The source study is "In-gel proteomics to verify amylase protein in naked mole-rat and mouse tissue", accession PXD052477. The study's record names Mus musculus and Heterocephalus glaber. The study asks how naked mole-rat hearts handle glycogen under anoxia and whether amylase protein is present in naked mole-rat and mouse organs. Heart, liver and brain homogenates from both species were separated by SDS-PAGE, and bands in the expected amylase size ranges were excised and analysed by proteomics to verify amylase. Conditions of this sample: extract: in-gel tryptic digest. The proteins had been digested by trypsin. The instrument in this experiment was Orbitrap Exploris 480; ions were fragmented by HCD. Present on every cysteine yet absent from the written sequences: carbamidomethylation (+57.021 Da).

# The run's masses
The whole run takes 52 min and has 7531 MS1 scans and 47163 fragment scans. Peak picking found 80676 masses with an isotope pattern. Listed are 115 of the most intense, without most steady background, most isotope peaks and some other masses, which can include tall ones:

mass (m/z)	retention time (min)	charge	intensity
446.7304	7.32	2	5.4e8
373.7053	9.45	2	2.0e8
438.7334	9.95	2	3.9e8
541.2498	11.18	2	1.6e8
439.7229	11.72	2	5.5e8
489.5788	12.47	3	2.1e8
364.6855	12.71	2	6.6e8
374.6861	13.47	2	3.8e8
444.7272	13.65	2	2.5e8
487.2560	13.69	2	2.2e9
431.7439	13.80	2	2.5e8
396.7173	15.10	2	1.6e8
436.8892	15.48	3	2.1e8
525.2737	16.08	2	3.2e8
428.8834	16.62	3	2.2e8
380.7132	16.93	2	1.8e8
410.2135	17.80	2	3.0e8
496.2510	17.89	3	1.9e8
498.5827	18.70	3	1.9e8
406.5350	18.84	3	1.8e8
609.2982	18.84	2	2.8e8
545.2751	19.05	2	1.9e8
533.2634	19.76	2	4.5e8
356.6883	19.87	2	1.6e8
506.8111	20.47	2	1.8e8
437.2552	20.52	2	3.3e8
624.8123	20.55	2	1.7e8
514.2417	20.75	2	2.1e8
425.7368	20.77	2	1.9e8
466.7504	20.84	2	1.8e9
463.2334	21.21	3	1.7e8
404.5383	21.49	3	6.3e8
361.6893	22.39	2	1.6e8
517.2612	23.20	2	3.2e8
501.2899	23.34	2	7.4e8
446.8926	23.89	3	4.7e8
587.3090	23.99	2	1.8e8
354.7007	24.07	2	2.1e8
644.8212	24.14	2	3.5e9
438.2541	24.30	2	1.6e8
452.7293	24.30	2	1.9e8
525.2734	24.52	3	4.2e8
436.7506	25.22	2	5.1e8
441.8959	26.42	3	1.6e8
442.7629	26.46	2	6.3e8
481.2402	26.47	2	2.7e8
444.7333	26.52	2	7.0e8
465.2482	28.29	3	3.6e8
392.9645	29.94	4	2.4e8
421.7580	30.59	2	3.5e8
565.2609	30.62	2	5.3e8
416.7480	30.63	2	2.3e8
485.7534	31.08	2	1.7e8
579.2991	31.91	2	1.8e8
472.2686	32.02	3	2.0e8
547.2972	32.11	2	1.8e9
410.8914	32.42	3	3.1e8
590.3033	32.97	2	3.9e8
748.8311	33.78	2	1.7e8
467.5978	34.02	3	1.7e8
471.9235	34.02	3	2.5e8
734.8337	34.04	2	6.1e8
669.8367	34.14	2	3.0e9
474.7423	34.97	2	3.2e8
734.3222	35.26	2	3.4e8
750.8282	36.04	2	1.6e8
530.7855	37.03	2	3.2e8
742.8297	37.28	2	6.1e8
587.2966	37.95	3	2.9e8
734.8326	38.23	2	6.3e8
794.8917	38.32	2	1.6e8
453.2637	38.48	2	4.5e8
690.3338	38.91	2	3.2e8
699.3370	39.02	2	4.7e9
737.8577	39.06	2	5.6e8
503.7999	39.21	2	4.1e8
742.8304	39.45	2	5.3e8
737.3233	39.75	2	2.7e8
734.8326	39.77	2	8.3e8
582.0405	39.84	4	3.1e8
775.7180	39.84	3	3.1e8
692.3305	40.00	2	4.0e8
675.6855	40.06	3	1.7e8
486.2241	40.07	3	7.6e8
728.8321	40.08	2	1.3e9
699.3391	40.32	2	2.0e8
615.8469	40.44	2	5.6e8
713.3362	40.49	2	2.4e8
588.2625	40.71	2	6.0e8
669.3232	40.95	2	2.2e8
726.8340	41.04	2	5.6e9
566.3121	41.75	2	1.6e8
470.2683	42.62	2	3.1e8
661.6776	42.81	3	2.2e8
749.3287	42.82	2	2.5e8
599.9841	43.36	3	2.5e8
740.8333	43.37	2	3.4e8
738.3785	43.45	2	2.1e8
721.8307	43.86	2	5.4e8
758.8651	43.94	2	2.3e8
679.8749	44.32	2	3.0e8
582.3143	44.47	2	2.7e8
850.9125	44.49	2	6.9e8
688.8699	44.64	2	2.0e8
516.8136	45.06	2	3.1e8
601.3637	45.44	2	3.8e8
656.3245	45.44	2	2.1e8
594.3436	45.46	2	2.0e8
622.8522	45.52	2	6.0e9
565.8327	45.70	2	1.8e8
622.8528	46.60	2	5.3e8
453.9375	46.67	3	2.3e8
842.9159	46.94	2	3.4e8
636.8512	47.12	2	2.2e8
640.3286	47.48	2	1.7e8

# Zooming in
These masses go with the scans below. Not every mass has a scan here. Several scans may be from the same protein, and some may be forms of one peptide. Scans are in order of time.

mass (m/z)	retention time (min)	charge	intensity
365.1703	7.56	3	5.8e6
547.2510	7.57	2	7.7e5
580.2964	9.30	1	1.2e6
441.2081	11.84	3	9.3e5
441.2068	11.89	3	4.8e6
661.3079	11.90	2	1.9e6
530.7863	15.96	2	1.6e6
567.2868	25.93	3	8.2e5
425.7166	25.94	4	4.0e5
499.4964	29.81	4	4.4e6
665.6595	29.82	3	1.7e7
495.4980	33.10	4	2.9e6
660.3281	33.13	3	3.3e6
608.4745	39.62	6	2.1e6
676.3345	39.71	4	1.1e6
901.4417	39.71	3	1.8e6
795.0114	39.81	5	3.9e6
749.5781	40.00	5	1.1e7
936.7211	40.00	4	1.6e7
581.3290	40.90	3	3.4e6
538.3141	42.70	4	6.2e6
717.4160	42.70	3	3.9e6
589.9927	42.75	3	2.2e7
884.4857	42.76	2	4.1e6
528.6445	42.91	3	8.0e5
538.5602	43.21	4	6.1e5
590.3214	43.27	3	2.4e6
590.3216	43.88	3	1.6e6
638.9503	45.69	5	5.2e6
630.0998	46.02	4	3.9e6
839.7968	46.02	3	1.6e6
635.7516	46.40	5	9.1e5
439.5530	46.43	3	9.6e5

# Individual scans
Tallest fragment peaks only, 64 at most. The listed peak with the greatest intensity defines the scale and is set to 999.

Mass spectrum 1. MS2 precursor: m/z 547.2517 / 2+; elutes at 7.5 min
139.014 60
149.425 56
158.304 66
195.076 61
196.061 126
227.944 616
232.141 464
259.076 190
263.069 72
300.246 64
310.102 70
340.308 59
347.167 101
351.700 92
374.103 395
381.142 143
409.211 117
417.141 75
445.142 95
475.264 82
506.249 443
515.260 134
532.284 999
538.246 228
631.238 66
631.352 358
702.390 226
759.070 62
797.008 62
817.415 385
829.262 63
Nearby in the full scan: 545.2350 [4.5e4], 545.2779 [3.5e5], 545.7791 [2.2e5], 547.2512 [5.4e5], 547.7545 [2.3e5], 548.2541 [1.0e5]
Identified fragments: 232.141 is y(2), 259.076 is b(2)-H2O, 263.069 is internal M(ox)D, 347.167 is y(3), 351.700 is y(7)(2+), 374.103 is b(3)-H2O, 409.211 is y(8)(2+), 445.142 is b(4)-H2O, 475.264 is y(4), 515.260 is y(5)-NH3, 532.284 is y(5), 538.246 is precursor-H2O(2+), 631.352 is y(6), 702.390 is y(7), 817.415 is y(8)
Proposed peptides:
  EM(ox)DAVGKDGR (99%)
Source protein: Carbamoyl-phosphate synthase [ammonia], mitochondrial (CPS1, A0A0P6J923, Heterocephalus glaber)

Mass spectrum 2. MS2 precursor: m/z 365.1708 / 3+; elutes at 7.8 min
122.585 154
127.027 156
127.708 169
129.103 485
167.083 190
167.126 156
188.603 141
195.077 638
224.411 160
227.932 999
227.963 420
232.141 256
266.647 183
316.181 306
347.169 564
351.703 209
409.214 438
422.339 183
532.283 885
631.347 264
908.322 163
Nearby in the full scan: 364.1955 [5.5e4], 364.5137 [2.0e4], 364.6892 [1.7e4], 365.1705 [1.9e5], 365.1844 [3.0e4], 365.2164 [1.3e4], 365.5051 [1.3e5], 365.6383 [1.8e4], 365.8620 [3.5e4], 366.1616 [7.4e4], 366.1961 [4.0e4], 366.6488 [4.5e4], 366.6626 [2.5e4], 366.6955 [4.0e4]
The same neutral mass as scan 1, in a different charge state and at about the same time. The peaks in common include that scan's y(2), y(3), y(5), y(6), y(7)(2+) and y(8)(2+).
Identified fragments: 232.141 is y(2), 266.647 is y(5)(2+), 316.181 is y(6)(2+), 347.169 is y(3), 351.703 is y(7)(2+), 409.214 is y(8)(2+), 532.283 is y(5), 631.347 is y(6)
Proposed peptides:
  EM(ox)DAVGKDGR (99%)
Source protein: Carbamoyl-phosphate synthase [ammonia], mitochondrial (CPS1, A0A0P6J923, Heterocephalus glaber)

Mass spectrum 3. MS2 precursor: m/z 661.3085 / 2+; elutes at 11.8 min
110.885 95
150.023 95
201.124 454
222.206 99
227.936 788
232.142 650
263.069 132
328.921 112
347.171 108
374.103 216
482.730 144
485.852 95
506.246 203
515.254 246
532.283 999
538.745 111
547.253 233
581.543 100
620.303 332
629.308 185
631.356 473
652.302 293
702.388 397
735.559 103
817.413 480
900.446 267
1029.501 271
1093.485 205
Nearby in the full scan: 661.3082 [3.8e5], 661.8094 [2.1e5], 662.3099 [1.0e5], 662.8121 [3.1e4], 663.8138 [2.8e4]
Against scan 2, this peptide measures about 228.11 Da heavier. Shared peaks include scan 2's y(2), y(3), y(5) and y(6).
Identified fragments: 201.124 is a(2), 232.142 is y(2), 263.069 is internal M(ox)D, 347.171 is y(3), 482.730 is y(9)(2+), 515.254 is y(5)-NH3, 532.283 is y(5), 538.745 is y(10)-NH3(2+), 547.253 is y(10)(2+), 629.308 is precursor-CH4SO(2+), 631.356 is y(6), 652.302 is precursor-H2O(2+), 702.388 is y(7), 817.413 is y(8), 1029.501 is y(10)-CH4SO, 1093.485 is y(10)
Proposed peptides:
  EVEM(ox)DAVGKDGR (99%)
Source protein: Carbamoyl-phosphate synthase [ammonia], mitochondrial (CPS1, A0A0P6J923, Heterocephalus glaber)

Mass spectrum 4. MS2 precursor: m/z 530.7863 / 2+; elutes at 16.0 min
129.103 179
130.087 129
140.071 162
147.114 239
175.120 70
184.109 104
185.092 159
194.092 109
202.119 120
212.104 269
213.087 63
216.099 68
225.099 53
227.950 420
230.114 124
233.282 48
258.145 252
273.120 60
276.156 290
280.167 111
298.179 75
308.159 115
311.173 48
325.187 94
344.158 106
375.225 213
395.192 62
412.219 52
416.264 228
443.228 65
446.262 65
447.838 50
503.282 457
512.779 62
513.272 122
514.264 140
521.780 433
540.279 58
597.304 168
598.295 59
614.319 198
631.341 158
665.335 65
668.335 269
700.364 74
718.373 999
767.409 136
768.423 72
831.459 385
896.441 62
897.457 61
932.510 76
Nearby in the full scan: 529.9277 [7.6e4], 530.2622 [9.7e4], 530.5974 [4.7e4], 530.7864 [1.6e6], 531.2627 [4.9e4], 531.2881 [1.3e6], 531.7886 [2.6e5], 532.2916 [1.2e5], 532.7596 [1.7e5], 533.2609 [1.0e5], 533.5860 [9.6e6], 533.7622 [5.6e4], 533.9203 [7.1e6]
Identified fragments: 129.103 is y(1)-H2O, 130.087 is y(1)-NH3, 147.114 is y(1), 202.119 is a(2), 212.104 is b(2)-H2O, 213.087 is b(2)-NH3, 216.099 is internal SQ, 230.114 is b(2), 258.145 is y(2)-H2O, 273.120 is internal SQG, 276.156 is y(2), 325.187 is b(3)-H2O, 344.158 is internal SQGA, 375.225 is y(3), 412.219 is b(4)-H2O, 446.262 is y(4), 503.282 is y(5), 521.780 is precursor-H2O(2+), 540.279 is b(5)-H2O, 597.304 is b(6)-H2O, 614.319 is y(6)-NH3, 631.341 is y(6), 668.335 is b(7)-H2O, 700.364 is y(7)-H2O, 718.373 is y(7), 767.409 is b(8)-H2O, 831.459 is y(8), 896.441 is b(9)-H2O, 932.510 is y(9)
Proposed peptides:
  QTISQGAVEK (99%)
Source protein: Carbamoyl-phosphate synthase [ammonia], mitochondrial (CPS1, A0A0P6J923, Heterocephalus glaber)

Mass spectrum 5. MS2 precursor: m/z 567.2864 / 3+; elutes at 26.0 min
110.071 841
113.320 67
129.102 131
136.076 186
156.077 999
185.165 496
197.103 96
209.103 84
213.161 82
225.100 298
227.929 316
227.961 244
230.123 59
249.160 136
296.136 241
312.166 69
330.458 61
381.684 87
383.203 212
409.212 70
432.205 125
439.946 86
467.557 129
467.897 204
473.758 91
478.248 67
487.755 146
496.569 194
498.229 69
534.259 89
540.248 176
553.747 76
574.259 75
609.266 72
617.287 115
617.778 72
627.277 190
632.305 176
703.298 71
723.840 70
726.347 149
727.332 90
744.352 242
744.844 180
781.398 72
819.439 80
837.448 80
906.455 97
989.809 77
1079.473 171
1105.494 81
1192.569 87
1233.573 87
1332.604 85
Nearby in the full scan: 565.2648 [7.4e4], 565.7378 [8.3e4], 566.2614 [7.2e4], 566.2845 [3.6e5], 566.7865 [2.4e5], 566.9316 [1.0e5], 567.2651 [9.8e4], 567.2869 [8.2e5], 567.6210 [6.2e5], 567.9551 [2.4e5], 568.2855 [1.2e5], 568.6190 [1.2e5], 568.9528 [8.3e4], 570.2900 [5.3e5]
Identified fragments: 110.071 is imm. H, 156.077 is y(1), 185.165 is a(2), 197.103 is internal SH-CO, 209.103 is internal HA, 213.161 is b(2), 225.100 is internal SH, 296.136 is internal SHA, 312.166 is y(3), 383.203 is y(4), 432.205 is y(8)(2+), 467.557 is y(13)(3+), 487.755 is b(9)(2+), 496.569 is y(14)(3+), 498.229 is y(5), 540.248 is y(10)(2+), 609.266 is y(6)-H2O, 627.277 is y(6), 632.305 is y(12)(2+), 726.347 is y(7), 744.352 is y(14)(2+), 819.439 is b(8)-H2O, 837.448 is b(8), 1079.473 is y(10), 1192.569 is y(11)
Proposed peptides:
  VISHAISEHVEDAGVH (99%)
Source protein: Carbamoyl-phosphate synthase [ammonia], mitochondrial (CPS1, A0A0P6J923, Heterocephalus glaber)

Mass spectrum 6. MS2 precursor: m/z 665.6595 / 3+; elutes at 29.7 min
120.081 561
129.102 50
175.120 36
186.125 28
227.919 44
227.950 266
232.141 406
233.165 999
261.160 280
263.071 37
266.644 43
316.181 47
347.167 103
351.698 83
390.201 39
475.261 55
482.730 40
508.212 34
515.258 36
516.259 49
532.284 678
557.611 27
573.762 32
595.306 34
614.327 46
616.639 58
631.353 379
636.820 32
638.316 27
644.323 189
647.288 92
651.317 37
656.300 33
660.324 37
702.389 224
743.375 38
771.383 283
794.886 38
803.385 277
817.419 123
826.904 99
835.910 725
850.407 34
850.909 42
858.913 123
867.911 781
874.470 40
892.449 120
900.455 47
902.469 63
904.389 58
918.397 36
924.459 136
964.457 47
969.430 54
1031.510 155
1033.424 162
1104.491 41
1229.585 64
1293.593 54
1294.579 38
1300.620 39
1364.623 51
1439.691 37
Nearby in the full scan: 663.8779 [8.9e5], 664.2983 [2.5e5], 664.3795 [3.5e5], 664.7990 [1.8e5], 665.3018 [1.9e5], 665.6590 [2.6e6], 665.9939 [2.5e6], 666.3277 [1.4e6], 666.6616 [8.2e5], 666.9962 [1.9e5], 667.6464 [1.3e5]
Compared with scan 3, the neutral mass is about 673.35 Da heavier. Shared peaks include scan 3's y(2), y(3), y(5), y(6), y(7), y(8) and y(9)(2+).
Identified fragments: 120.081 is imm. F, 175.120 is y(1), 186.125 is internal GK, 232.141 is y(2), 233.165 is a(2), 261.160 is b(2), 263.071 is internal M(ox)D, 266.644 is y(5)(2+), 316.181 is y(6)(2+), 347.167 is y(3), 351.698 is y(7)(2+), 390.201 is b(3), 475.261 is y(4), 482.730 is y(9)(2+), 515.258 is y(5)-NH3, 516.259 is b(9)(2+), 532.284 is y(5), 614.327 is y(6)-NH3, 616.639 is y(17)(3+), 631.353 is y(6), 644.323 is precursor-CH4SO(3+), 647.288 is b(11)(2+), 702.389 is y(7), 771.383 is y(15)-CH4SO(2+), 794.886 is y(15)-NH3(2+), 803.385 is y(15)(2+), 817.419 is y(8), 835.910 is y(16)-CH4SO(2+), 858.913 is y(16)-H2O(2+), 867.911 is y(16)(2+), 892.449 is y(17)-CH4SO(2+), 900.455 is y(9)-CH4SO, 902.469 is b(8), 924.459 is y(17)(2+), 964.457 is y(9), 1031.510 is b(9), 1229.585 is b(11)-CH4SO, 1293.593 is b(11), 1300.620 is b(12)-CH4SO, 1364.623 is b(12)
Proposed peptides:
  FIEGAREVEM(ox)DAVGKDGR (99%)
Source protein: Carbamoyl-phosphate synthase [ammonia], mitochondrial (CPS1, A0A0P6J923, Heterocephalus glaber)

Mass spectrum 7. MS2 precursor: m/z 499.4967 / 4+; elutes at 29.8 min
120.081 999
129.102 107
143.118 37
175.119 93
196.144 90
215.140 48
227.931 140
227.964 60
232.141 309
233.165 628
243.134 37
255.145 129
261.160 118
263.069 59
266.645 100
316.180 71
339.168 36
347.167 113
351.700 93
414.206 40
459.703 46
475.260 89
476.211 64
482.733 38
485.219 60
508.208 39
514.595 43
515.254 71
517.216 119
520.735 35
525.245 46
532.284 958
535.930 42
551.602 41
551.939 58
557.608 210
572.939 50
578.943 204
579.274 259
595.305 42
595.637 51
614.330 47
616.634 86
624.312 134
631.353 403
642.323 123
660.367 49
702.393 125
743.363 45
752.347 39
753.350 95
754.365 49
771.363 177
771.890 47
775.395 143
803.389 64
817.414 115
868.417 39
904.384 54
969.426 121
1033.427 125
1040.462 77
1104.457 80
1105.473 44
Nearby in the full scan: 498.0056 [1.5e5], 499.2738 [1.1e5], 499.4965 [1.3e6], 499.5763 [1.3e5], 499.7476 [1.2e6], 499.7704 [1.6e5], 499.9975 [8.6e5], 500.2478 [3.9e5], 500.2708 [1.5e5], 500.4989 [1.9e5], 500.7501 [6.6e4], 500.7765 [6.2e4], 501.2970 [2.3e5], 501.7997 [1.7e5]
The same neutral mass as scan 6, at another charge and at about the same time. Shared peaks include scan 6's y(5)(2+), y(6), y(6)(2+), y(7), y(7)(2+), y(8), y(9)(2+) and y(17)(3+).
Identified fragments: 120.081 is imm. F, 175.119 is y(1), 215.140 is internal IE-CO, 232.141 is y(2), 233.165 is a(2), 243.134 is internal IE, 261.160 is b(2), 263.069 is internal M(ox)D, 266.645 is y(5)(2+), 316.180 is y(6)(2+), 347.167 is y(3), 351.700 is y(7)(2+), 475.260 is y(4), 482.733 is y(9)(2+), 515.254 is y(5)-NH3, 532.284 is y(5), 535.930 is y(15)(3+), 578.943 is y(16)(3+), 579.274 is y(16)(3+) isotope, 614.330 is y(6)-NH3, 616.634 is y(17)(3+), 631.353 is y(6), 702.393 is y(7), 752.347 is b(14)-NH3(2+), 817.414 is y(8)
Proposed peptides:
  FIEGAREVEM(ox)DAVGKDGR (99%)
Source protein: Carbamoyl-phosphate synthase [ammonia], mitochondrial (CPS1, A0A0P6J923, Heterocephalus glaber)

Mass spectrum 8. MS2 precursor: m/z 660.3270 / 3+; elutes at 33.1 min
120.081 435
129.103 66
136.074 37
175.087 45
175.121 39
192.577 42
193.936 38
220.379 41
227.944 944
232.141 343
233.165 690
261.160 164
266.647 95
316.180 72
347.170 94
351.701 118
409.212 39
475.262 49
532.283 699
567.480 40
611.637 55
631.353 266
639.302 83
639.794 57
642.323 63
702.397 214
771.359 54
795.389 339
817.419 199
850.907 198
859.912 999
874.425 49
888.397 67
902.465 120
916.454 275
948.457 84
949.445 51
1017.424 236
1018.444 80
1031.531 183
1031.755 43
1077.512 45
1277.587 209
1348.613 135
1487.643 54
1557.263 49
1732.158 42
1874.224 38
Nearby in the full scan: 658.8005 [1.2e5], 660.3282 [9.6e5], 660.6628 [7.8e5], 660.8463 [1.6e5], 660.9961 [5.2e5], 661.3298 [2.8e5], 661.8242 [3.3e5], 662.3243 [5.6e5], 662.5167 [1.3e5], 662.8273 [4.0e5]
Relative to scan 6, the neutral mass is about 16.00 Da lighter. Shared peaks include that scan's y(4), y(5), y(5)(2+), y(6), y(6)(2+), y(7), y(7)(2+) and y(8). Shifted by that mass, divided by the ion's charge: that scan's b(11) to 1277.587, b(11)(2+) to 639.302, b(12) to 1348.613, y(9) to 948.457, y(15)(2+) to 795.389.
Identified fragments: 120.081 is imm. F, 175.121 is y(1), 232.141 is y(2), 233.165 is a(2), 261.160 is b(2), 266.647 is y(5)(2+), 316.180 is y(6)(2+), 347.170 is y(3), 351.701 is y(7)(2+), 409.212 is y(8)(2+), 475.262 is y(4), 532.283 is y(5), 631.353 is y(6), 639.302 is b(11)(2+), 702.397 is y(7), 795.389 is y(15)(2+), 817.419 is y(8), 850.907 is y(16)-H2O(2+), 859.912 is y(16)(2+), 874.425 is b(16)(2+), 902.465 is b(8), 916.454 is y(17)(2+), 948.457 is y(9), 1031.531 is b(9), 1077.512 is y(10), 1277.587 is b(11), 1348.613 is b(12)
Proposed peptides:
  FIEGAREVEMDAVGKDGR (99%)
Source protein: Carbamoyl-phosphate synthase [ammonia], mitochondrial (CPS1, A0A0P6J923, Heterocephalus glaber)

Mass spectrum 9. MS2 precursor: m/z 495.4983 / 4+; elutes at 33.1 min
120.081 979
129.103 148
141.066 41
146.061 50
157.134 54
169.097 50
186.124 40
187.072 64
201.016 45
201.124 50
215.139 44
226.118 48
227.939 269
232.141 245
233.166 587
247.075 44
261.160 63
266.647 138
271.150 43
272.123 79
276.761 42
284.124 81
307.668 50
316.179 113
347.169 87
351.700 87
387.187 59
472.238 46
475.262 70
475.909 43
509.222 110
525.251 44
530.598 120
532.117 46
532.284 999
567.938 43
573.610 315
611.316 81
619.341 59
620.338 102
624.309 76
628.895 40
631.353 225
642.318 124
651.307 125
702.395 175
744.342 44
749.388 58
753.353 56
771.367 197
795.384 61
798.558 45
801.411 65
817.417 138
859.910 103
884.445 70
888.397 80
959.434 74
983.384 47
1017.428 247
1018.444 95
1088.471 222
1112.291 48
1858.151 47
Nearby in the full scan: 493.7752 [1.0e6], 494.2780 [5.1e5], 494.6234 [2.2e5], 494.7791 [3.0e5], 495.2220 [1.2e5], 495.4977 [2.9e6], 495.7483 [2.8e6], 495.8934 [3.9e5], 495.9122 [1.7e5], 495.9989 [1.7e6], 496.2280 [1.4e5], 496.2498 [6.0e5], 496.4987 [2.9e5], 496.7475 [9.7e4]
Same neutral mass as scan 8, in a different charge state and at about the same time. Recurring here: scan 8's y(5)(2+), y(6), y(6)(2+), y(7), y(7)(2+), y(8), y(15)(2+) and y(16)(2+).
Identified fragments: 120.081 is imm. F, 186.124 is internal GK, 187.072 is internal EG, 232.141 is y(2), 233.166 is a(2), 247.075 is internal MD, 261.160 is b(2), 266.647 is y(5)(2+), 307.668 is y(6)-NH3(2+), 316.179 is y(6)(2+), 347.169 is y(3), 351.700 is y(7)(2+), 475.262 is y(4), 530.598 is y(15)(3+), 532.284 is y(5), 573.610 is y(16)(3+), 631.353 is y(6), 702.395 is y(7), 744.342 is b(14)-NH3(2+), 795.384 is y(15)(2+), 817.417 is y(8), 859.910 is y(16)(2+)
Proposed peptides:
  FIEGAREVEMDAVGKDGR (99%)
Source protein: Carbamoyl-phosphate synthase [ammonia], mitochondrial (CPS1, A0A0P6J923, Heterocephalus glaber)

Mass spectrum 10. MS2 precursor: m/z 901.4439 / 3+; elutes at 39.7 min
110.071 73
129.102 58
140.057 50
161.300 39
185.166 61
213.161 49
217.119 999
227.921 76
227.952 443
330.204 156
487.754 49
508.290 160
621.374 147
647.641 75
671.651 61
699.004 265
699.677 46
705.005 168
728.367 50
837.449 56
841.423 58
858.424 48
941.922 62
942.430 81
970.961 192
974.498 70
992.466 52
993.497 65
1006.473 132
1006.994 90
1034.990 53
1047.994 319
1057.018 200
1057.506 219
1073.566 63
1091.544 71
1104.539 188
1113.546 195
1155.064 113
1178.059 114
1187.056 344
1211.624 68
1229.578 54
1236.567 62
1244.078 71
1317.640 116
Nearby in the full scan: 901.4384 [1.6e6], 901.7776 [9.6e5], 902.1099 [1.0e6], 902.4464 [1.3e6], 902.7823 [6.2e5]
Compared with scan 5, the neutral mass is about 1002.47 Da heavier. The peaks in common include that scan's b(2), b(8) and b(9)(2+).
Identified fragments: 110.071 is imm. H, 185.166 is a(2), 213.161 is b(2), 217.119 is y(2), 330.204 is y(3), 487.754 is b(9)(2+), 508.290 is b(5), 621.374 is b(6), 837.449 is b(8), 841.423 is b(16)(2+), 970.961 is b(19)(2+), 974.498 is b(9), 1006.473 is b(20)(2+), 1047.994 is b(21)-H2O(2+), 1057.018 is b(21)(2+), 1073.566 is b(10), 1104.539 is b(22)-H2O(2+), 1113.546 is b(22)(2+), 1178.059 is b(23)-H2O(2+), 1187.056 is b(23)(2+), 1236.567 is y(24)-H2O(2+), 1317.640 is b(12)
Proposed peptides:
  VISHAISEHVEDAGVHSGDATLM(ox)LPT (99%)
Source protein: Carbamoyl-phosphate synthase [ammonia], mitochondrial (CPS1, A0A0P6J923, Heterocephalus glaber)

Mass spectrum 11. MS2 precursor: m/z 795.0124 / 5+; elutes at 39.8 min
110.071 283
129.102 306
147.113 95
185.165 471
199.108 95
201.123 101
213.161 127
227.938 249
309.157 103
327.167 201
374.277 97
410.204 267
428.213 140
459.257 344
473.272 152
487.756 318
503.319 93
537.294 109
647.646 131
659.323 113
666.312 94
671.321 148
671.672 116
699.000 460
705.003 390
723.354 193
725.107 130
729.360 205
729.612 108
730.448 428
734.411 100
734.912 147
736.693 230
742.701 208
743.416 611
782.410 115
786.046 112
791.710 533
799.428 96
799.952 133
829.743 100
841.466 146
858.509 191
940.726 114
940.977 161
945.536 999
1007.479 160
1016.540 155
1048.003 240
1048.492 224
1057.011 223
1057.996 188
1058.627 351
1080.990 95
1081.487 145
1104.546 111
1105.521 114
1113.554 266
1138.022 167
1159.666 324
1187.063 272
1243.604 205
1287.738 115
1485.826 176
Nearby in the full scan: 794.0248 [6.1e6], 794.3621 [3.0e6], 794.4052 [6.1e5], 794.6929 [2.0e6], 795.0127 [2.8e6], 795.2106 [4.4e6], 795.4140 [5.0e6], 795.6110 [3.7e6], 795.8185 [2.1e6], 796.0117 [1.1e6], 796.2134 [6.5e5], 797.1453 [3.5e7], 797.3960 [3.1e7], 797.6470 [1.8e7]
Compared with scan 10, the neutral mass is about 1268.72 Da heavier. Recurring here: that scan's b(2), b(9)(2+), b(21)(2+), b(22)(2+) and b(23)(2+). Shifted by that mass: that scan's y(2) to 1485.826 (y(14) here).
Identified fragments: 110.071 is imm. H, 129.102 is y(1)-H2O, 147.113 is y(1), 185.165 is a(2), 199.108 is internal PT, 201.123 is internal IS, 213.161 is b(2), 309.157 is internal PTQ-H2O, 327.167 is internal PTQ, 374.277 is y(3), 428.213 is internal PTQT, 473.272 is y(9)(2+), 487.756 is b(9)(2+), 503.319 is y(4), 537.294 is b(10)(2+), 647.646 is b(19)(3+), 659.323 is b(12)(2+), 671.321 is b(20)(3+), 705.003 is b(21)(3+), 723.354 is b(14)(2+), 730.448 is y(7), 734.411 is y(14)-H2O(2+), 734.912 is y(14)-NH3(2+), 742.701 is b(22)(3+), 743.416 is y(14)(2+), 791.710 is b(23)(3+), 799.952 is y(15)(2+), 841.466 is y(8)-NH3, 858.509 is y(8), 945.536 is y(9), 1048.003 is b(21)-H2O(2+), 1057.011 is b(21)(2+), 1058.627 is y(10), 1104.546 is b(22)-H2O(2+), 1113.554 is b(22)(2+), 1159.666 is y(11), 1187.063 is b(23)(2+), 1243.604 is b(24)(2+), 1287.738 is y(12), 1485.826 is y(14)
Proposed peptides:
  VISHAISEHVEDAGVHSGDATLM(ox)LPTQTISQGAVEKVK (99%)
Source protein: Carbamoyl-phosphate synthase [ammonia], mitochondrial (CPS1, A0A0P6J923, Heterocephalus glaber)

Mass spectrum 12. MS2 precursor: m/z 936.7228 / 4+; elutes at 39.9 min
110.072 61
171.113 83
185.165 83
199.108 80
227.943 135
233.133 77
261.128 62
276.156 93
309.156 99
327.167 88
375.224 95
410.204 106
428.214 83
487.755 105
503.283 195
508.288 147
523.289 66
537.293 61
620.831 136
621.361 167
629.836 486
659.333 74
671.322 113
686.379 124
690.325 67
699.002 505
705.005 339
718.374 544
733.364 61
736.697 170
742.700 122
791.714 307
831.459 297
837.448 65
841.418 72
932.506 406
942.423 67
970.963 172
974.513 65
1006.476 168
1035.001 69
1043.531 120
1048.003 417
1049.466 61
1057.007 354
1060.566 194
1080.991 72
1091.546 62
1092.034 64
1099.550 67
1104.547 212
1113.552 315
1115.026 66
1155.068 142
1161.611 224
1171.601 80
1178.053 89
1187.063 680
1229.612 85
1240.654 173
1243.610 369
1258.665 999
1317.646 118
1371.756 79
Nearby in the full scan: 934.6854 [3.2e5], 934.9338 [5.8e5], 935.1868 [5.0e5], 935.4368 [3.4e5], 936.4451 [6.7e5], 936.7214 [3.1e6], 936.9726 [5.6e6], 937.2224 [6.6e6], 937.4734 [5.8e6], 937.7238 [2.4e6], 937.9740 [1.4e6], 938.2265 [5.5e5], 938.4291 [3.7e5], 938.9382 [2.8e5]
Relative to scan 11, the neutral mass is about 227.16 Da lighter. Shared peaks include that scan's b(20)(3+), b(21)(2+), b(21)(3+), b(22)(2+), b(22)(3+), b(23)(2+), b(23)(3+) and b(24)(2+). Shifted by that mass: scan 11's y(4) to 276.156 (y(2) here), y(7) to 503.283 (y(5) here), y(9) to 718.374 (y(7) here), y(10) to 831.459 (y(8) here), y(11) to 932.506 (y(9) here).
Identified fragments: 110.072 is imm. H, 171.113 is internal AV, 185.165 is a(2), 199.108 is internal PT, 233.133 is internal LM(ox)-CO, 261.128 is internal LM(ox), 276.156 is y(2), 309.156 is internal PTQ-H2O, 327.167 is internal PTQ, 375.224 is y(3), 428.214 is internal PTQT, 487.755 is b(9)(2+), 503.283 is y(5), 508.288 is b(5), 537.293 is b(10)(2+), 620.831 is y(12)-H2O(2+), 629.836 is y(12)(2+), 659.333 is b(12)(2+), 671.322 is b(20)(3+), 686.379 is y(13)(2+), 705.005 is b(21)(3+), 718.374 is y(7), 742.700 is b(22)(3+), 791.714 is b(23)(3+), 831.459 is y(8), 837.448 is b(8), 841.418 is b(16)(2+), 932.506 is y(9), 970.963 is b(19)(2+), 974.513 is b(9), 1006.476 is b(20)(2+), 1043.531 is y(10)-NH3, 1048.003 is b(21)-H2O(2+), 1057.007 is b(21)(2+), 1060.566 is y(10), 1091.546 is y(21)-H2O(2+), 1092.034 is y(21)-NH3(2+), 1104.547 is b(22)-H2O(2+), 1113.552 is b(22)(2+), 1161.611 is y(11), 1178.053 is b(23)-H2O(2+), 1187.063 is b(23)(2+), 1240.654 is y(12)-H2O, 1243.610 is b(24)(2+), 1258.665 is y(12), 1317.646 is b(12), 1371.756 is y(13)
Proposed peptides:
  VISHAISEHVEDAGVHSGDATLM(ox)LPTQTISQGAVEK (99%)
Source protein: Carbamoyl-phosphate synthase [ammonia], mitochondrial (CPS1, A0A0P6J923, Heterocephalus glaber)

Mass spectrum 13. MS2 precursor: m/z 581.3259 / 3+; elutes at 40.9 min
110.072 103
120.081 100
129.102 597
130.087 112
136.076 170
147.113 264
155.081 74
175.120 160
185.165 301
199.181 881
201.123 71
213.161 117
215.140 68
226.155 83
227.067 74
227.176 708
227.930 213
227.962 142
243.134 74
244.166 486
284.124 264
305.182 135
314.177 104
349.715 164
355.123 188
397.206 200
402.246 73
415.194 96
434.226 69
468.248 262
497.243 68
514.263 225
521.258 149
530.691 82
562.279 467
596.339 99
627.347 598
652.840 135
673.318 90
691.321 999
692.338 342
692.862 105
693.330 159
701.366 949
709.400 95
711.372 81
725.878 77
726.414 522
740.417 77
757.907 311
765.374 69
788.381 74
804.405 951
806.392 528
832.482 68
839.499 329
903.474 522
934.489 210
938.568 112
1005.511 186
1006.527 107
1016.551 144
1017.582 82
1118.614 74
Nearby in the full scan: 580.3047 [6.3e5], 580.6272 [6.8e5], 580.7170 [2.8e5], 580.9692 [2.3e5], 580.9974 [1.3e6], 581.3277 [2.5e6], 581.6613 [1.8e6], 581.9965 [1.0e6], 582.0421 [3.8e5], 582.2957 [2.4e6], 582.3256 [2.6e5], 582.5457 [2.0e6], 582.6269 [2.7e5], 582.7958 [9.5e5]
Identified fragments: 175.120 is y(1), 185.165 is a(2), 213.161 is b(2), 215.140 is internal IE-CO, 243.134 is internal IE, 314.177 is b(6)(2+), 402.246 is y(3), 415.194 is internal KGND, 562.279 is y(4), 627.347 is b(6), 691.321 is y(5), 701.366 is y(12)(2+), 726.414 is b(7), 804.405 is y(6), 839.499 is b(8), 903.474 is y(7), 938.568 is b(9), 1016.551 is y(8)
Proposed peptides:
  LVKGNDVLVIECNLR (99%)
Source protein: Carbamoyl-phosphate synthase [ammonia], mitochondrial (CPS1, A0A0P6J923, Heterocephalus glaber)

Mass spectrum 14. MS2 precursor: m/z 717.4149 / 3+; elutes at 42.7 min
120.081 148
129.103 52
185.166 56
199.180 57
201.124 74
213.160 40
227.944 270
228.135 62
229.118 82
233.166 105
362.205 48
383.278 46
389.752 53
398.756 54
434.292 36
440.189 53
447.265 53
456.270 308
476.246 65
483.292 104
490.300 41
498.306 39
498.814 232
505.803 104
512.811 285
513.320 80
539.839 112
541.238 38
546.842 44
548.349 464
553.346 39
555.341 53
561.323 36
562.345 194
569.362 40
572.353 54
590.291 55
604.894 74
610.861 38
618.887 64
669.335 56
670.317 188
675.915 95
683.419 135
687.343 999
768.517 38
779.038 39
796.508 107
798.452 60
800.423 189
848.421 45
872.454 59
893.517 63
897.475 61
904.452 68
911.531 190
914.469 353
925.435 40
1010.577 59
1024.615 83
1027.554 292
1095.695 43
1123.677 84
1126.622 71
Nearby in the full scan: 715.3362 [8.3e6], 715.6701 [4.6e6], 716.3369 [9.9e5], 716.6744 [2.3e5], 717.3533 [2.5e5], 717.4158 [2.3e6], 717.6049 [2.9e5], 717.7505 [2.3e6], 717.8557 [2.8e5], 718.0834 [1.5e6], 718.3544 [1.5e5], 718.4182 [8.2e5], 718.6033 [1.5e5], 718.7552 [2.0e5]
Identified fragments: 129.103 is y(1)-H2O, 185.166 is internal LV-CO, 199.180 is a(2), 201.124 is internal ID-CO, 213.160 is internal LV, 228.135 is internal IN, 229.118 is internal ID, 362.205 is y(3), 383.278 is b(3), 389.752 is b(7)-H2O(2+), 398.756 is b(7)(2+), 440.189 is internal PNNN, 447.265 is b(8)-H2O(2+), 456.270 is b(8)(2+), 476.246 is y(4), 498.306 is b(4), 512.811 is b(9)(2+), 541.238 is internal PNNNT, 553.346 is b(10)-H2O(2+), 562.345 is b(10)(2+), 590.291 is y(5), 618.887 is b(11)(2+), 669.335 is y(6)-H2O, 670.317 is y(6)-NH3, 675.915 is b(12)(2+), 683.419 is b(6), 687.343 is y(6), 796.508 is b(7), 798.452 is y(14)(2+), 800.423 is y(7), 893.517 is b(8)-H2O, 911.531 is b(8), 914.469 is y(8), 1024.615 is b(9), 1027.554 is y(9), 1095.695 is a(10), 1123.677 is b(10), 1126.622 is y(10)
Proposed peptides:
  LIRDGKIDLVINLPNNNTK (99%)
Source protein: Carbamoyl-phosphate synthase [ammonia], mitochondrial (CPS1, A0A0P6J923, Heterocephalus glaber)

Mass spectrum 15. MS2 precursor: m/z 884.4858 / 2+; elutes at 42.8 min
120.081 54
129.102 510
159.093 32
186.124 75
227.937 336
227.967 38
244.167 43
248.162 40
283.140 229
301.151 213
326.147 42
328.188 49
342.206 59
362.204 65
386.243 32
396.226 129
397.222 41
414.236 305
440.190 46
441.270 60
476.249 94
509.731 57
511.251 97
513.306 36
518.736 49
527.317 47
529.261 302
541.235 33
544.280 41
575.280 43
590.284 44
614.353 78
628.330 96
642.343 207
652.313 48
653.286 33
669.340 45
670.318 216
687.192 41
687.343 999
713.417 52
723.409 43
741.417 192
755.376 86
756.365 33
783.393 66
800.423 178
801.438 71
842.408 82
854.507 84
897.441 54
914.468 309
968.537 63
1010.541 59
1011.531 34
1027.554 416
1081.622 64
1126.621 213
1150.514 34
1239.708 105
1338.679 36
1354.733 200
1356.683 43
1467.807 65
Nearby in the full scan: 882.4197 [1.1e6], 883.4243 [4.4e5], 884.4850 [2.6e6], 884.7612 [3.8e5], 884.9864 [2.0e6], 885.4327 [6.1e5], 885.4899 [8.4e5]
Compared with scan 14, the neutral mass is about 382.27 Da lighter. Recurring here: that scan's y(3), y(4), y(5), y(6), y(7), y(8), y(9) and y(10). Shifted by that mass: scan 14's b(6) to 301.151 (b(3) here), b(7) to 414.236 (b(4) here), b(8) to 529.261 (b(5) here), b(9) to 642.343 (b(6) here), b(10) to 741.417 (b(7) here).
Identified fragments: 129.102 is y(1)-H2O, 186.124 is internal GK, 248.162 is y(2), 283.140 is b(3)-H2O, 301.151 is b(3), 326.147 is internal PNN, 328.188 is internal DLV, 362.204 is y(3), 386.243 is a(4), 396.226 is b(4)-H2O, 414.236 is b(4), 440.190 is internal PNNN, 441.270 is internal IDLV, 476.249 is y(4), 511.251 is b(5)-H2O, 529.261 is b(5), 541.235 is internal PNNNT, 590.284 is y(5), 614.353 is a(6), 642.343 is b(6), 669.340 is y(6)-H2O, 670.318 is y(6)-NH3, 687.343 is y(6), 713.417 is a(7), 723.409 is b(7)-H2O, 741.417 is b(7), 783.393 is y(7)-NH3, 800.423 is y(7), 854.507 is b(8), 897.441 is y(8)-NH3, 914.468 is y(8), 968.537 is b(9), 1010.541 is y(9)-NH3, 1027.554 is y(9), 1081.622 is b(10), 1126.621 is y(10), 1239.708 is y(11), 1354.733 is y(12), 1467.807 is y(13)
Proposed peptides:
  DGKIDLVINLPNNNTK (99%)
Source protein: Carbamoyl-phosphate synthase [ammonia], mitochondrial (CPS1, A0A0P6J923, Heterocephalus glaber)

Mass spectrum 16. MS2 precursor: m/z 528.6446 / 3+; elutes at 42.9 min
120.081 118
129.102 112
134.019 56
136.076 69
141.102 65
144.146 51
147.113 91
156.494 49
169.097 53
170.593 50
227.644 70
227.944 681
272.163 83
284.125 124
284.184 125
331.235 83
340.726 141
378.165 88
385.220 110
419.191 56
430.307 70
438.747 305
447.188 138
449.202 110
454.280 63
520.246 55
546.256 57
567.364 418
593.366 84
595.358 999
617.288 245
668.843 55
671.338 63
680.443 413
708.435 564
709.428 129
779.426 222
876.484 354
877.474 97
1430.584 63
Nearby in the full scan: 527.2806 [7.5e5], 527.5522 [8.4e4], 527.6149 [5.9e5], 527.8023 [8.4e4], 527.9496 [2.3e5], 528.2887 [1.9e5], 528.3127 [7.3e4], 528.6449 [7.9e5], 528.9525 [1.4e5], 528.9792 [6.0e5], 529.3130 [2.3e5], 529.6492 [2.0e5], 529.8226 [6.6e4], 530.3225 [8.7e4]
Identified fragments: 129.102 is y(1)-H2O, 136.076 is imm. Y, 141.102 is internal PA-CO, 147.113 is y(1), 169.097 is internal PA, 284.125 is internal PAD, 331.235 is y(3), 378.165 is internal DYV, 385.220 is b(3), 430.307 is y(4), 438.747 is y(8)(2+), 447.188 is internal PADY, 449.202 is internal ADYV, 546.256 is internal PADYV, 567.364 is a(5), 593.366 is y(5), 595.358 is b(5), 680.443 is a(6), 708.435 is b(6), 779.426 is y(7), 876.484 is y(8)
Proposed peptides:
  LDRPIIPADYVAIK (99%)
Source protein: Carbamoyl-phosphate synthase [ammonia], mitochondrial (CPS1, A0A0P6J923, Heterocephalus glaber)

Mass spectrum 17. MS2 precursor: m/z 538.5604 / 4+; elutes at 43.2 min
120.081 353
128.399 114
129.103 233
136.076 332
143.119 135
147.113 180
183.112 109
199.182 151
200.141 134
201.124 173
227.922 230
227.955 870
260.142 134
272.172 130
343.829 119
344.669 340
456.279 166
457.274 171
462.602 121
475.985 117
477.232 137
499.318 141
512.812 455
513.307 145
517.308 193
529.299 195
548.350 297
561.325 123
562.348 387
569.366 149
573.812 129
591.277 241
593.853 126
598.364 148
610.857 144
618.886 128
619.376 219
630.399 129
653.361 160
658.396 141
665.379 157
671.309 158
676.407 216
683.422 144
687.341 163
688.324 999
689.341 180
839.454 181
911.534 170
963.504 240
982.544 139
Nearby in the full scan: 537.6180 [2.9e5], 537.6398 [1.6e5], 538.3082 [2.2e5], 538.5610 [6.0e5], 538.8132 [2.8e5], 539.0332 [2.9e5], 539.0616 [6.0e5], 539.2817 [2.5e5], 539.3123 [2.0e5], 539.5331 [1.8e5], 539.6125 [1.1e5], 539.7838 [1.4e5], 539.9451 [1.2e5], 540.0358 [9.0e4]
Against scan 14, the neutral mass is about 0.99 Da heavier. The peaks in common include scan 14's b(6), b(8), b(9)(2+), b(10)(2+) and b(11)(2+). Moved by the same mass: scan 14's y(4) to 477.232, y(5) to 591.277, y(6) to 688.324.
Identified fragments: 129.103 is y(1)-H2O, 147.113 is y(1), 199.182 is a(2), 344.669 is y(6)(2+), 477.232 is y(4), 512.812 is b(9)(2+), 562.348 is b(10)(2+), 591.277 is y(5), 618.886 is b(11)(2+), 671.309 is y(6)-NH3, 683.422 is b(6), 688.324 is y(6), 911.534 is b(8)
Proposed peptides:
  LIRDGKIDLVINLPNN(deam)NTK (55%)
  LIRDGKIDLVINLPNNN(deam)TK (35%)
  LIRDGKIDLVINLPN(deam)NNTK (5%)
Source protein: Carbamoyl-phosphate synthase [ammonia], mitochondrial (CPS1, A0A0P6J923, Heterocephalus glaber)

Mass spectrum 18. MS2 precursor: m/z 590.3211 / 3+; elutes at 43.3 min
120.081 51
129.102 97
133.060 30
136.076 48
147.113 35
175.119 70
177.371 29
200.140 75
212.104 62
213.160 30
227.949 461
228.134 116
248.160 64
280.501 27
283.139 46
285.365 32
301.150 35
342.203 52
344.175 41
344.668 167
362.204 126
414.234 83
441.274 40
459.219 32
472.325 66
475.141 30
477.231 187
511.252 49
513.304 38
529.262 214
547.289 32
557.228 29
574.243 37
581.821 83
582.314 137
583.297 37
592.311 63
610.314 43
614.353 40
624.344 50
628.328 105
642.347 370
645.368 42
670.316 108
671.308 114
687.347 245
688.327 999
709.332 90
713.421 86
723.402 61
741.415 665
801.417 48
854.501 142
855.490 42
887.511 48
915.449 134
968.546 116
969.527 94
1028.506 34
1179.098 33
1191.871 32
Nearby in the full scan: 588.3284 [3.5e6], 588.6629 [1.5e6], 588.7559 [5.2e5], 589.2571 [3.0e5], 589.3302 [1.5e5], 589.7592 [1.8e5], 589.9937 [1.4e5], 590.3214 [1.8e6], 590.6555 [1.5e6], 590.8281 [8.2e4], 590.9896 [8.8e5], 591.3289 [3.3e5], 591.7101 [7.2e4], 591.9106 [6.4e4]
Compared with scan 15, this peptide measures about 0.98 Da heavier. The peaks in common include scan 15's b(4), b(5), b(6), b(7), b(8), b(9), y(2) and y(3). Moved by the same mass: scan 15's y(4) to 477.231, y(6) to 688.327, y(7) to 801.417, y(8) to 915.449.
Identified fragments: 129.102 is y(1)-H2O, 147.113 is y(1), 200.140 is internal IN-CO, 212.104 is internal PN, 213.160 is internal LV, 228.134 is internal IN, 248.160 is y(2), 283.139 is b(3)-H2O, 301.150 is b(3), 342.203 is internal IDL, 344.668 is y(6)(2+), 362.204 is y(3), 414.234 is b(4), 441.274 is internal IDLV, 459.219 is y(4)-H2O, 477.231 is y(4), 511.252 is b(5)-H2O, 529.262 is b(5), 574.243 is y(5)-NH3, 614.353 is a(6), 624.344 is b(6)-H2O, 642.347 is b(6), 670.316 is y(6)-H2O, 671.308 is y(6)-NH3, 688.327 is y(6), 713.421 is a(7), 723.402 is b(7)-H2O, 741.415 is b(7), 801.417 is y(7), 854.501 is b(8), 915.449 is y(8), 968.546 is b(9)
Proposed peptides:
  DGKIDLVINLPNN(deam)NTK (90%)
  DGKIDLVINLPN(deam)NNTK (5%)
Source protein: Carbamoyl-phosphate synthase [ammonia], mitochondrial (CPS1, A0A0P6J923, Heterocephalus glaber)

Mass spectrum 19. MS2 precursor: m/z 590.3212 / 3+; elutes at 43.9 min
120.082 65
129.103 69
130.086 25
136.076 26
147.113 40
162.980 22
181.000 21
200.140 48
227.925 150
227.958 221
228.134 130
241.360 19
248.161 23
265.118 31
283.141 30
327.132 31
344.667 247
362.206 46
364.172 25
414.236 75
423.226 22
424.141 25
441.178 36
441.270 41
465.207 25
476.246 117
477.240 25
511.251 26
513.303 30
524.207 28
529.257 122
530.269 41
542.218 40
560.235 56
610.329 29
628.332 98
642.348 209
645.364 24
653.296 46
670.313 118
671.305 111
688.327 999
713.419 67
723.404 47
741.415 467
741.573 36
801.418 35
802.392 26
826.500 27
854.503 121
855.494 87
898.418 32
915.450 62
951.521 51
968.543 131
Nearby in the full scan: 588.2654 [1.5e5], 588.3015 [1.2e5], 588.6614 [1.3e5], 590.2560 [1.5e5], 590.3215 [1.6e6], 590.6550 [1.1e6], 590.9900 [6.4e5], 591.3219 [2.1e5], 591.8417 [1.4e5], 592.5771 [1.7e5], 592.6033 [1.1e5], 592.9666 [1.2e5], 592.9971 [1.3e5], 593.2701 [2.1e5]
Same precursor as scan 18. A modification may sit on another residue here, which would move the fragments between the two sites. Shared peaks include that scan's b(9), y(1), y(2), y(3), y(6), y(6)(2+), y(7) and y(8).
Identified fragments: 129.103 is y(1)-H2O, 130.086 is y(1)-NH3, 147.113 is y(1), 200.140 is internal IN-CO, 228.134 is internal IN, 248.161 is y(2), 283.141 is b(3)-H2O, 327.132 is internal PN(deam)N, 344.667 is y(6)(2+), 362.206 is y(3), 414.236 is b(4), 441.270 is internal IDLV, 476.246 is y(4), 511.251 is b(5)-H2O, 529.257 is b(5), 542.218 is internal PN(deam)NNT, 642.348 is b(6), 670.313 is y(6)-H2O, 671.305 is y(6)-NH3, 688.327 is y(6), 713.419 is a(7), 723.404 is b(7)-H2O, 741.415 is b(7), 801.418 is y(7), 826.500 is a(8), 854.503 is b(8), 915.450 is y(8), 951.521 is b(9)-NH3, 968.543 is b(9)
Proposed peptides:
  DGKIDLVINLPN(deam)NNTK (65%)
  DGKIDLVINLPNN(deam)NTK (30%)
Source protein: Carbamoyl-phosphate synthase [ammonia], mitochondrial (CPS1, A0A0P6J923, Heterocephalus glaber)

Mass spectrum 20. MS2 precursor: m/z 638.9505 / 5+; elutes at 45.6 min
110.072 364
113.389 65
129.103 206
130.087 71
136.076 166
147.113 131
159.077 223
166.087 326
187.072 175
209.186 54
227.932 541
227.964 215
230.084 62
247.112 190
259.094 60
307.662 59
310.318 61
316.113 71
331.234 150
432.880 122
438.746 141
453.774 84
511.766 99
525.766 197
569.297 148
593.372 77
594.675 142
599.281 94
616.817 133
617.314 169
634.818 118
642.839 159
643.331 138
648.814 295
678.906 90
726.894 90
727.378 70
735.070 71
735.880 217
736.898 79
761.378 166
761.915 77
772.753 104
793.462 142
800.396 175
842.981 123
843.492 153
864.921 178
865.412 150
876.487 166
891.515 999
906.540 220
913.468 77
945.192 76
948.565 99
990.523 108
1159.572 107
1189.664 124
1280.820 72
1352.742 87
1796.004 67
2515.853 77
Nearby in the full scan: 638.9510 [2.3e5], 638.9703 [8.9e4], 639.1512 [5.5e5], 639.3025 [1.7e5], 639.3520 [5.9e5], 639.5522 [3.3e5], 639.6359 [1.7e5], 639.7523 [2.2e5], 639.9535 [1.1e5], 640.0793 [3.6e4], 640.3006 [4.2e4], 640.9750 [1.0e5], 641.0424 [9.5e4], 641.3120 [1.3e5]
Compared with scan 16, the neutral mass is about 1606.80 Da heavier. Recurring here: scan 16's y(1), y(3), y(5), y(8) and y(8)(2+).
Identified fragments: 110.072 is imm. H, 129.103 is y(1)-H2O, 130.087 is y(1)-NH3, 136.076 is imm. Y, 147.113 is y(1), 247.112 is b(2), 331.234 is y(3), 432.880 is b(11)(3+), 438.746 is y(8)(2+), 593.372 is y(5), 594.675 is y(16)(3+), 648.814 is b(11)(2+), 842.981 is y(15)(2+), 876.487 is y(8), 891.515 is y(16)(2+), 1159.572 is b(10)
Proposed peptides:
  VM(ox)IGEKIDEQHLPTLDRPIIPADYVAIK (90%)
Source protein: Carbamoyl-phosphate synthase [ammonia], mitochondrial (CPS1, A0A0P6J923, Heterocephalus glaber)

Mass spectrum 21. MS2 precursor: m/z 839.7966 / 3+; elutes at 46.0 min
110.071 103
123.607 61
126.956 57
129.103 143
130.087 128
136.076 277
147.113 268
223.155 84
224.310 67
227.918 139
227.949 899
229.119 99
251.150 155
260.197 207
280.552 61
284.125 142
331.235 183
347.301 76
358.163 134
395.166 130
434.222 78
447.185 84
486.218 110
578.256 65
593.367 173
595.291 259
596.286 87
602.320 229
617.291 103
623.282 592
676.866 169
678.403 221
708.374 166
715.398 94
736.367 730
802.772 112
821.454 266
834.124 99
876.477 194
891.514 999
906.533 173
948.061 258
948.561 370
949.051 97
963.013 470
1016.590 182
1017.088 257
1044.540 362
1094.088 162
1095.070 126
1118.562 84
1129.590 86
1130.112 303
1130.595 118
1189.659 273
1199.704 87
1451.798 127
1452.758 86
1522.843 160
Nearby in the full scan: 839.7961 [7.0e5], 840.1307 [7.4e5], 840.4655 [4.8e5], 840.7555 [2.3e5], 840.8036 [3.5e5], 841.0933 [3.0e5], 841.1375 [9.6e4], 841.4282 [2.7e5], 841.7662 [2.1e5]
Against scan 16, the neutral mass is about 933.46 Da heavier. Recurring here: scan 16's y(1), y(3), y(5) and y(8).
Identified fragments: 110.071 is imm. H, 129.103 is y(1)-H2O, 130.087 is y(1)-NH3, 136.076 is imm. Y, 147.113 is y(1), 223.155 is internal HL-CO, 229.119 is b(2), 251.150 is internal HL, 260.197 is y(2), 284.125 is internal PAD, 331.235 is y(3), 358.163 is b(3), 395.166 is internal EQH, 447.185 is internal PADY, 486.218 is b(4), 593.367 is y(5), 617.291 is internal PADYVA, 623.282 is b(5), 678.403 is y(12)(2+), 708.374 is b(12)(2+), 736.367 is b(6), 821.454 is b(14)(2+), 834.124 is precursor-NH3(3+), 876.477 is y(8), 891.514 is y(16)(2+), 948.061 is y(17)(2+), 948.561 is y(17)(2+) isotope, 963.013 is b(17)(2+), 1016.590 is y(18)(2+), 1017.088 is y(18)(2+) isotope, 1044.540 is b(18)(2+), 1094.088 is b(19)(2+), 1129.590 is b(20)(2+), 1199.704 is y(11)
Proposed peptides:
  IDEQHLPTLDRPIIPADYVAIK (99%)
Source protein: Carbamoyl-phosphate synthase [ammonia], mitochondrial (CPS1, A0A0P6J923, Heterocephalus glaber)

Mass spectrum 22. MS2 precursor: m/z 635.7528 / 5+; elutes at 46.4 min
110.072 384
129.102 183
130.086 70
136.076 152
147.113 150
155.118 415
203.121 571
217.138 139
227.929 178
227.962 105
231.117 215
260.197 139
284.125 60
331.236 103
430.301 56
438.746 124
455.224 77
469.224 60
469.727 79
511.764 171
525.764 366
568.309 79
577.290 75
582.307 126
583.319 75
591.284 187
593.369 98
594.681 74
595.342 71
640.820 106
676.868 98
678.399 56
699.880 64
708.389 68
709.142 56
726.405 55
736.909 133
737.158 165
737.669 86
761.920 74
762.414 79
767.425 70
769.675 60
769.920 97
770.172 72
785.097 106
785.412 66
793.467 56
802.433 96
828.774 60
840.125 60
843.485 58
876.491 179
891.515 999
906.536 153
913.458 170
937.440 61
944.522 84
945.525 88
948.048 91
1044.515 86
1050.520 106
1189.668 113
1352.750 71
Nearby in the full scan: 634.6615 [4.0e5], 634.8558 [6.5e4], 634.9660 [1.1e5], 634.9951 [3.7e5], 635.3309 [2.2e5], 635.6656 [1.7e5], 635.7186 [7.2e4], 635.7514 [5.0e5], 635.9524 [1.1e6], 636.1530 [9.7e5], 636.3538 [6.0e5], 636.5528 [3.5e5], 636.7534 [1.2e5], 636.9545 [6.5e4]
Compared with scan 20, this peptide measures about 15.99 Da lighter. Shared peaks include that scan's y(1), y(3), y(5), y(8), y(8)(2+), y(16)(2+) and y(16)(3+). Moved by the same mass, divided by the ion's charge: scan 20's b(2) to 231.117, b(11)(2+) to 640.820.
Identified fragments: 110.072 is imm. H, 129.102 is y(1)-H2O, 130.086 is y(1)-NH3, 136.076 is imm. Y, 147.113 is y(1), 203.121 is a(2), 231.117 is b(2), 260.197 is y(2), 284.125 is internal PAD, 331.236 is y(3), 430.301 is y(4), 438.746 is y(8)(2+), 583.319 is internal PTLDR, 593.369 is y(5), 594.681 is y(16)(3+), 640.820 is b(11)(2+), 678.399 is y(12)(2+), 708.389 is y(6), 762.414 is y(7)-NH3, 876.491 is y(8), 891.515 is y(16)(2+), 944.522 is y(25)(3+), 948.048 is y(17)(2+), 1189.668 is b(21)-H2O(2+)
Proposed peptides:
  VMIGEKIDEQHLPTLDRPIIPADYVAIK (90%)
Source protein: Carbamoyl-phosphate synthase [ammonia], mitochondrial (CPS1, A0A0P6J923, Heterocephalus glaber)

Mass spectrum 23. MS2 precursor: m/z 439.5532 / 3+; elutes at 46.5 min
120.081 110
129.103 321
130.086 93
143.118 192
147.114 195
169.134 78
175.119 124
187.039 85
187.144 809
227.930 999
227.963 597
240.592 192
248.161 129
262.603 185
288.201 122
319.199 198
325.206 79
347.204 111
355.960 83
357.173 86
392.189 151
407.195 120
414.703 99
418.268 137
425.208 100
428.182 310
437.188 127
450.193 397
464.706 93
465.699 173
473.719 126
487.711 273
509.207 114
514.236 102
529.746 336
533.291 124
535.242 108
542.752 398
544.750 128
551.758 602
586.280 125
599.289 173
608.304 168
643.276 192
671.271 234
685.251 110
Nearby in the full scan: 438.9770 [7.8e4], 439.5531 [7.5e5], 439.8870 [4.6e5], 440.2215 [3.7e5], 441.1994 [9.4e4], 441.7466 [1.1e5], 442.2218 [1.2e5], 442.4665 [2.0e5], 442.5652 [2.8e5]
Identified fragments: 120.081 is imm. F, 129.103 is y(1)-H2O, 130.086 is y(1)-NH3, 147.114 is y(1), 187.144 is a(2), 248.161 is y(2), 319.199 is y(3), 418.268 is y(4), 464.706 is y(8)-H2O(2+), 473.719 is y(8)(2+), 514.236 is y(9)-H2O(2+), 533.291 is y(5), 542.752 is y(10)-H2O(2+), 551.758 is y(10)(2+), 599.289 is y(11)-H2O(2+), 608.304 is y(11)(2+), 643.276 is a(6), 671.271 is b(6)
Proposed peptides:
  TLGVDFIDVATK, carrying a calcium ion in place of two protons (+37.947 Da) at an undetermined site (90%)
Source protein: Carbamoyl-phosphate synthase [ammonia], mitochondrial (CPS1, A0A0P6J923, Heterocephalus glaber)

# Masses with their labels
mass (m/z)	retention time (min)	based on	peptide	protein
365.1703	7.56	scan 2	EM(ox)DAVGKDGR	CPS1
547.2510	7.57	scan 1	EM(ox)DAVGKDGR	CPS1
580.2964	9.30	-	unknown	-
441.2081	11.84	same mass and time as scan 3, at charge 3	EVEM(ox)DAVGKDGR	CPS1
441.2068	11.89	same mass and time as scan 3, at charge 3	EVEM(ox)DAVGKDGR	CPS1
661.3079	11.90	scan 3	EVEM(ox)DAVGKDGR	CPS1
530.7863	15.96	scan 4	QTISQGAVEK	CPS1
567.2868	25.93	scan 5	VISHAISEHVEDAGVH	CPS1
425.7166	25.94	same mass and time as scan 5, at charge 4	VISHAISEHVEDAGVH	CPS1
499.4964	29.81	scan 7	FIEGAREVEM(ox)DAVGKDGR	CPS1
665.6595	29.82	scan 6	FIEGAREVEM(ox)DAVGKDGR	CPS1
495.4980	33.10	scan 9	FIEGAREVEMDAVGKDGR	CPS1
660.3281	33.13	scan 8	FIEGAREVEMDAVGKDGR	CPS1
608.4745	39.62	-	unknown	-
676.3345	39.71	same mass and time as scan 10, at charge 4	VISHAISEHVEDAGVHSGDATLM(ox)LPT	CPS1
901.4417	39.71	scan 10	VISHAISEHVEDAGVHSGDATLM(ox)LPT	CPS1
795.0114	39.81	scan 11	VISHAISEHVEDAGVHSGDATLM(ox)LPTQTISQGAVEKVK	CPS1
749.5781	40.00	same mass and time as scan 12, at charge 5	VISHAISEHVEDAGVHSGDATLM(ox)LPTQTISQGAVEK	CPS1
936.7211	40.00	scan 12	VISHAISEHVEDAGVHSGDATLM(ox)LPTQTISQGAVEK	CPS1
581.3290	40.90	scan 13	LVKGNDVLVIECNLR	CPS1
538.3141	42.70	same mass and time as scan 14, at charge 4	LIRDGKIDLVINLPNNNTK	CPS1
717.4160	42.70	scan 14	LIRDGKIDLVINLPNNNTK	CPS1
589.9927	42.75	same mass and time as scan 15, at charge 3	DGKIDLVINLPNNNTK	CPS1
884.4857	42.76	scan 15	DGKIDLVINLPNNNTK	CPS1
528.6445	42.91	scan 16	LDRPIIPADYVAIK	CPS1
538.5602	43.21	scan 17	LIRDGKIDLVINLPNN(deam)NTK (site uncertain)	CPS1
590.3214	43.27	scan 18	DGKIDLVINLPNN(deam)NTK (site uncertain)	CPS1
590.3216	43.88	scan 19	DGKIDLVINLPN(deam)NNTK (site uncertain)	CPS1
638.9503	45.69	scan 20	VM(ox)IGEKIDEQHLPTLDRPIIPADYVAIK	CPS1
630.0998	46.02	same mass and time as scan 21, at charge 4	IDEQHLPTLDRPIIPADYVAIK	CPS1
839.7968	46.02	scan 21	IDEQHLPTLDRPIIPADYVAIK	CPS1
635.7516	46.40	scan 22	VMIGEKIDEQHLPTLDRPIIPADYVAIK	CPS1
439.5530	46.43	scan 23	TLGVDFIDVATK with a calcium ion in place of two protons (+37.947 Da) (unlocalised)	CPS1

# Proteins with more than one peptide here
- Scans 1, 2, 3, 4, 5, 6, 7, 8, 9, 10, 11, 12, 13, 14, 15, 16, 17, 18, 19, 20, 21, 22 and 23: 15 peptides of Carbamoyl-phosphate synthase [ammonia], mitochondrial (CPS1, A0A0P6J923, Heterocephalus glaber). These scans cover residues 1170-1225, 1246-1260, 1271-1310 and 1427-1445 of its 1501 residues.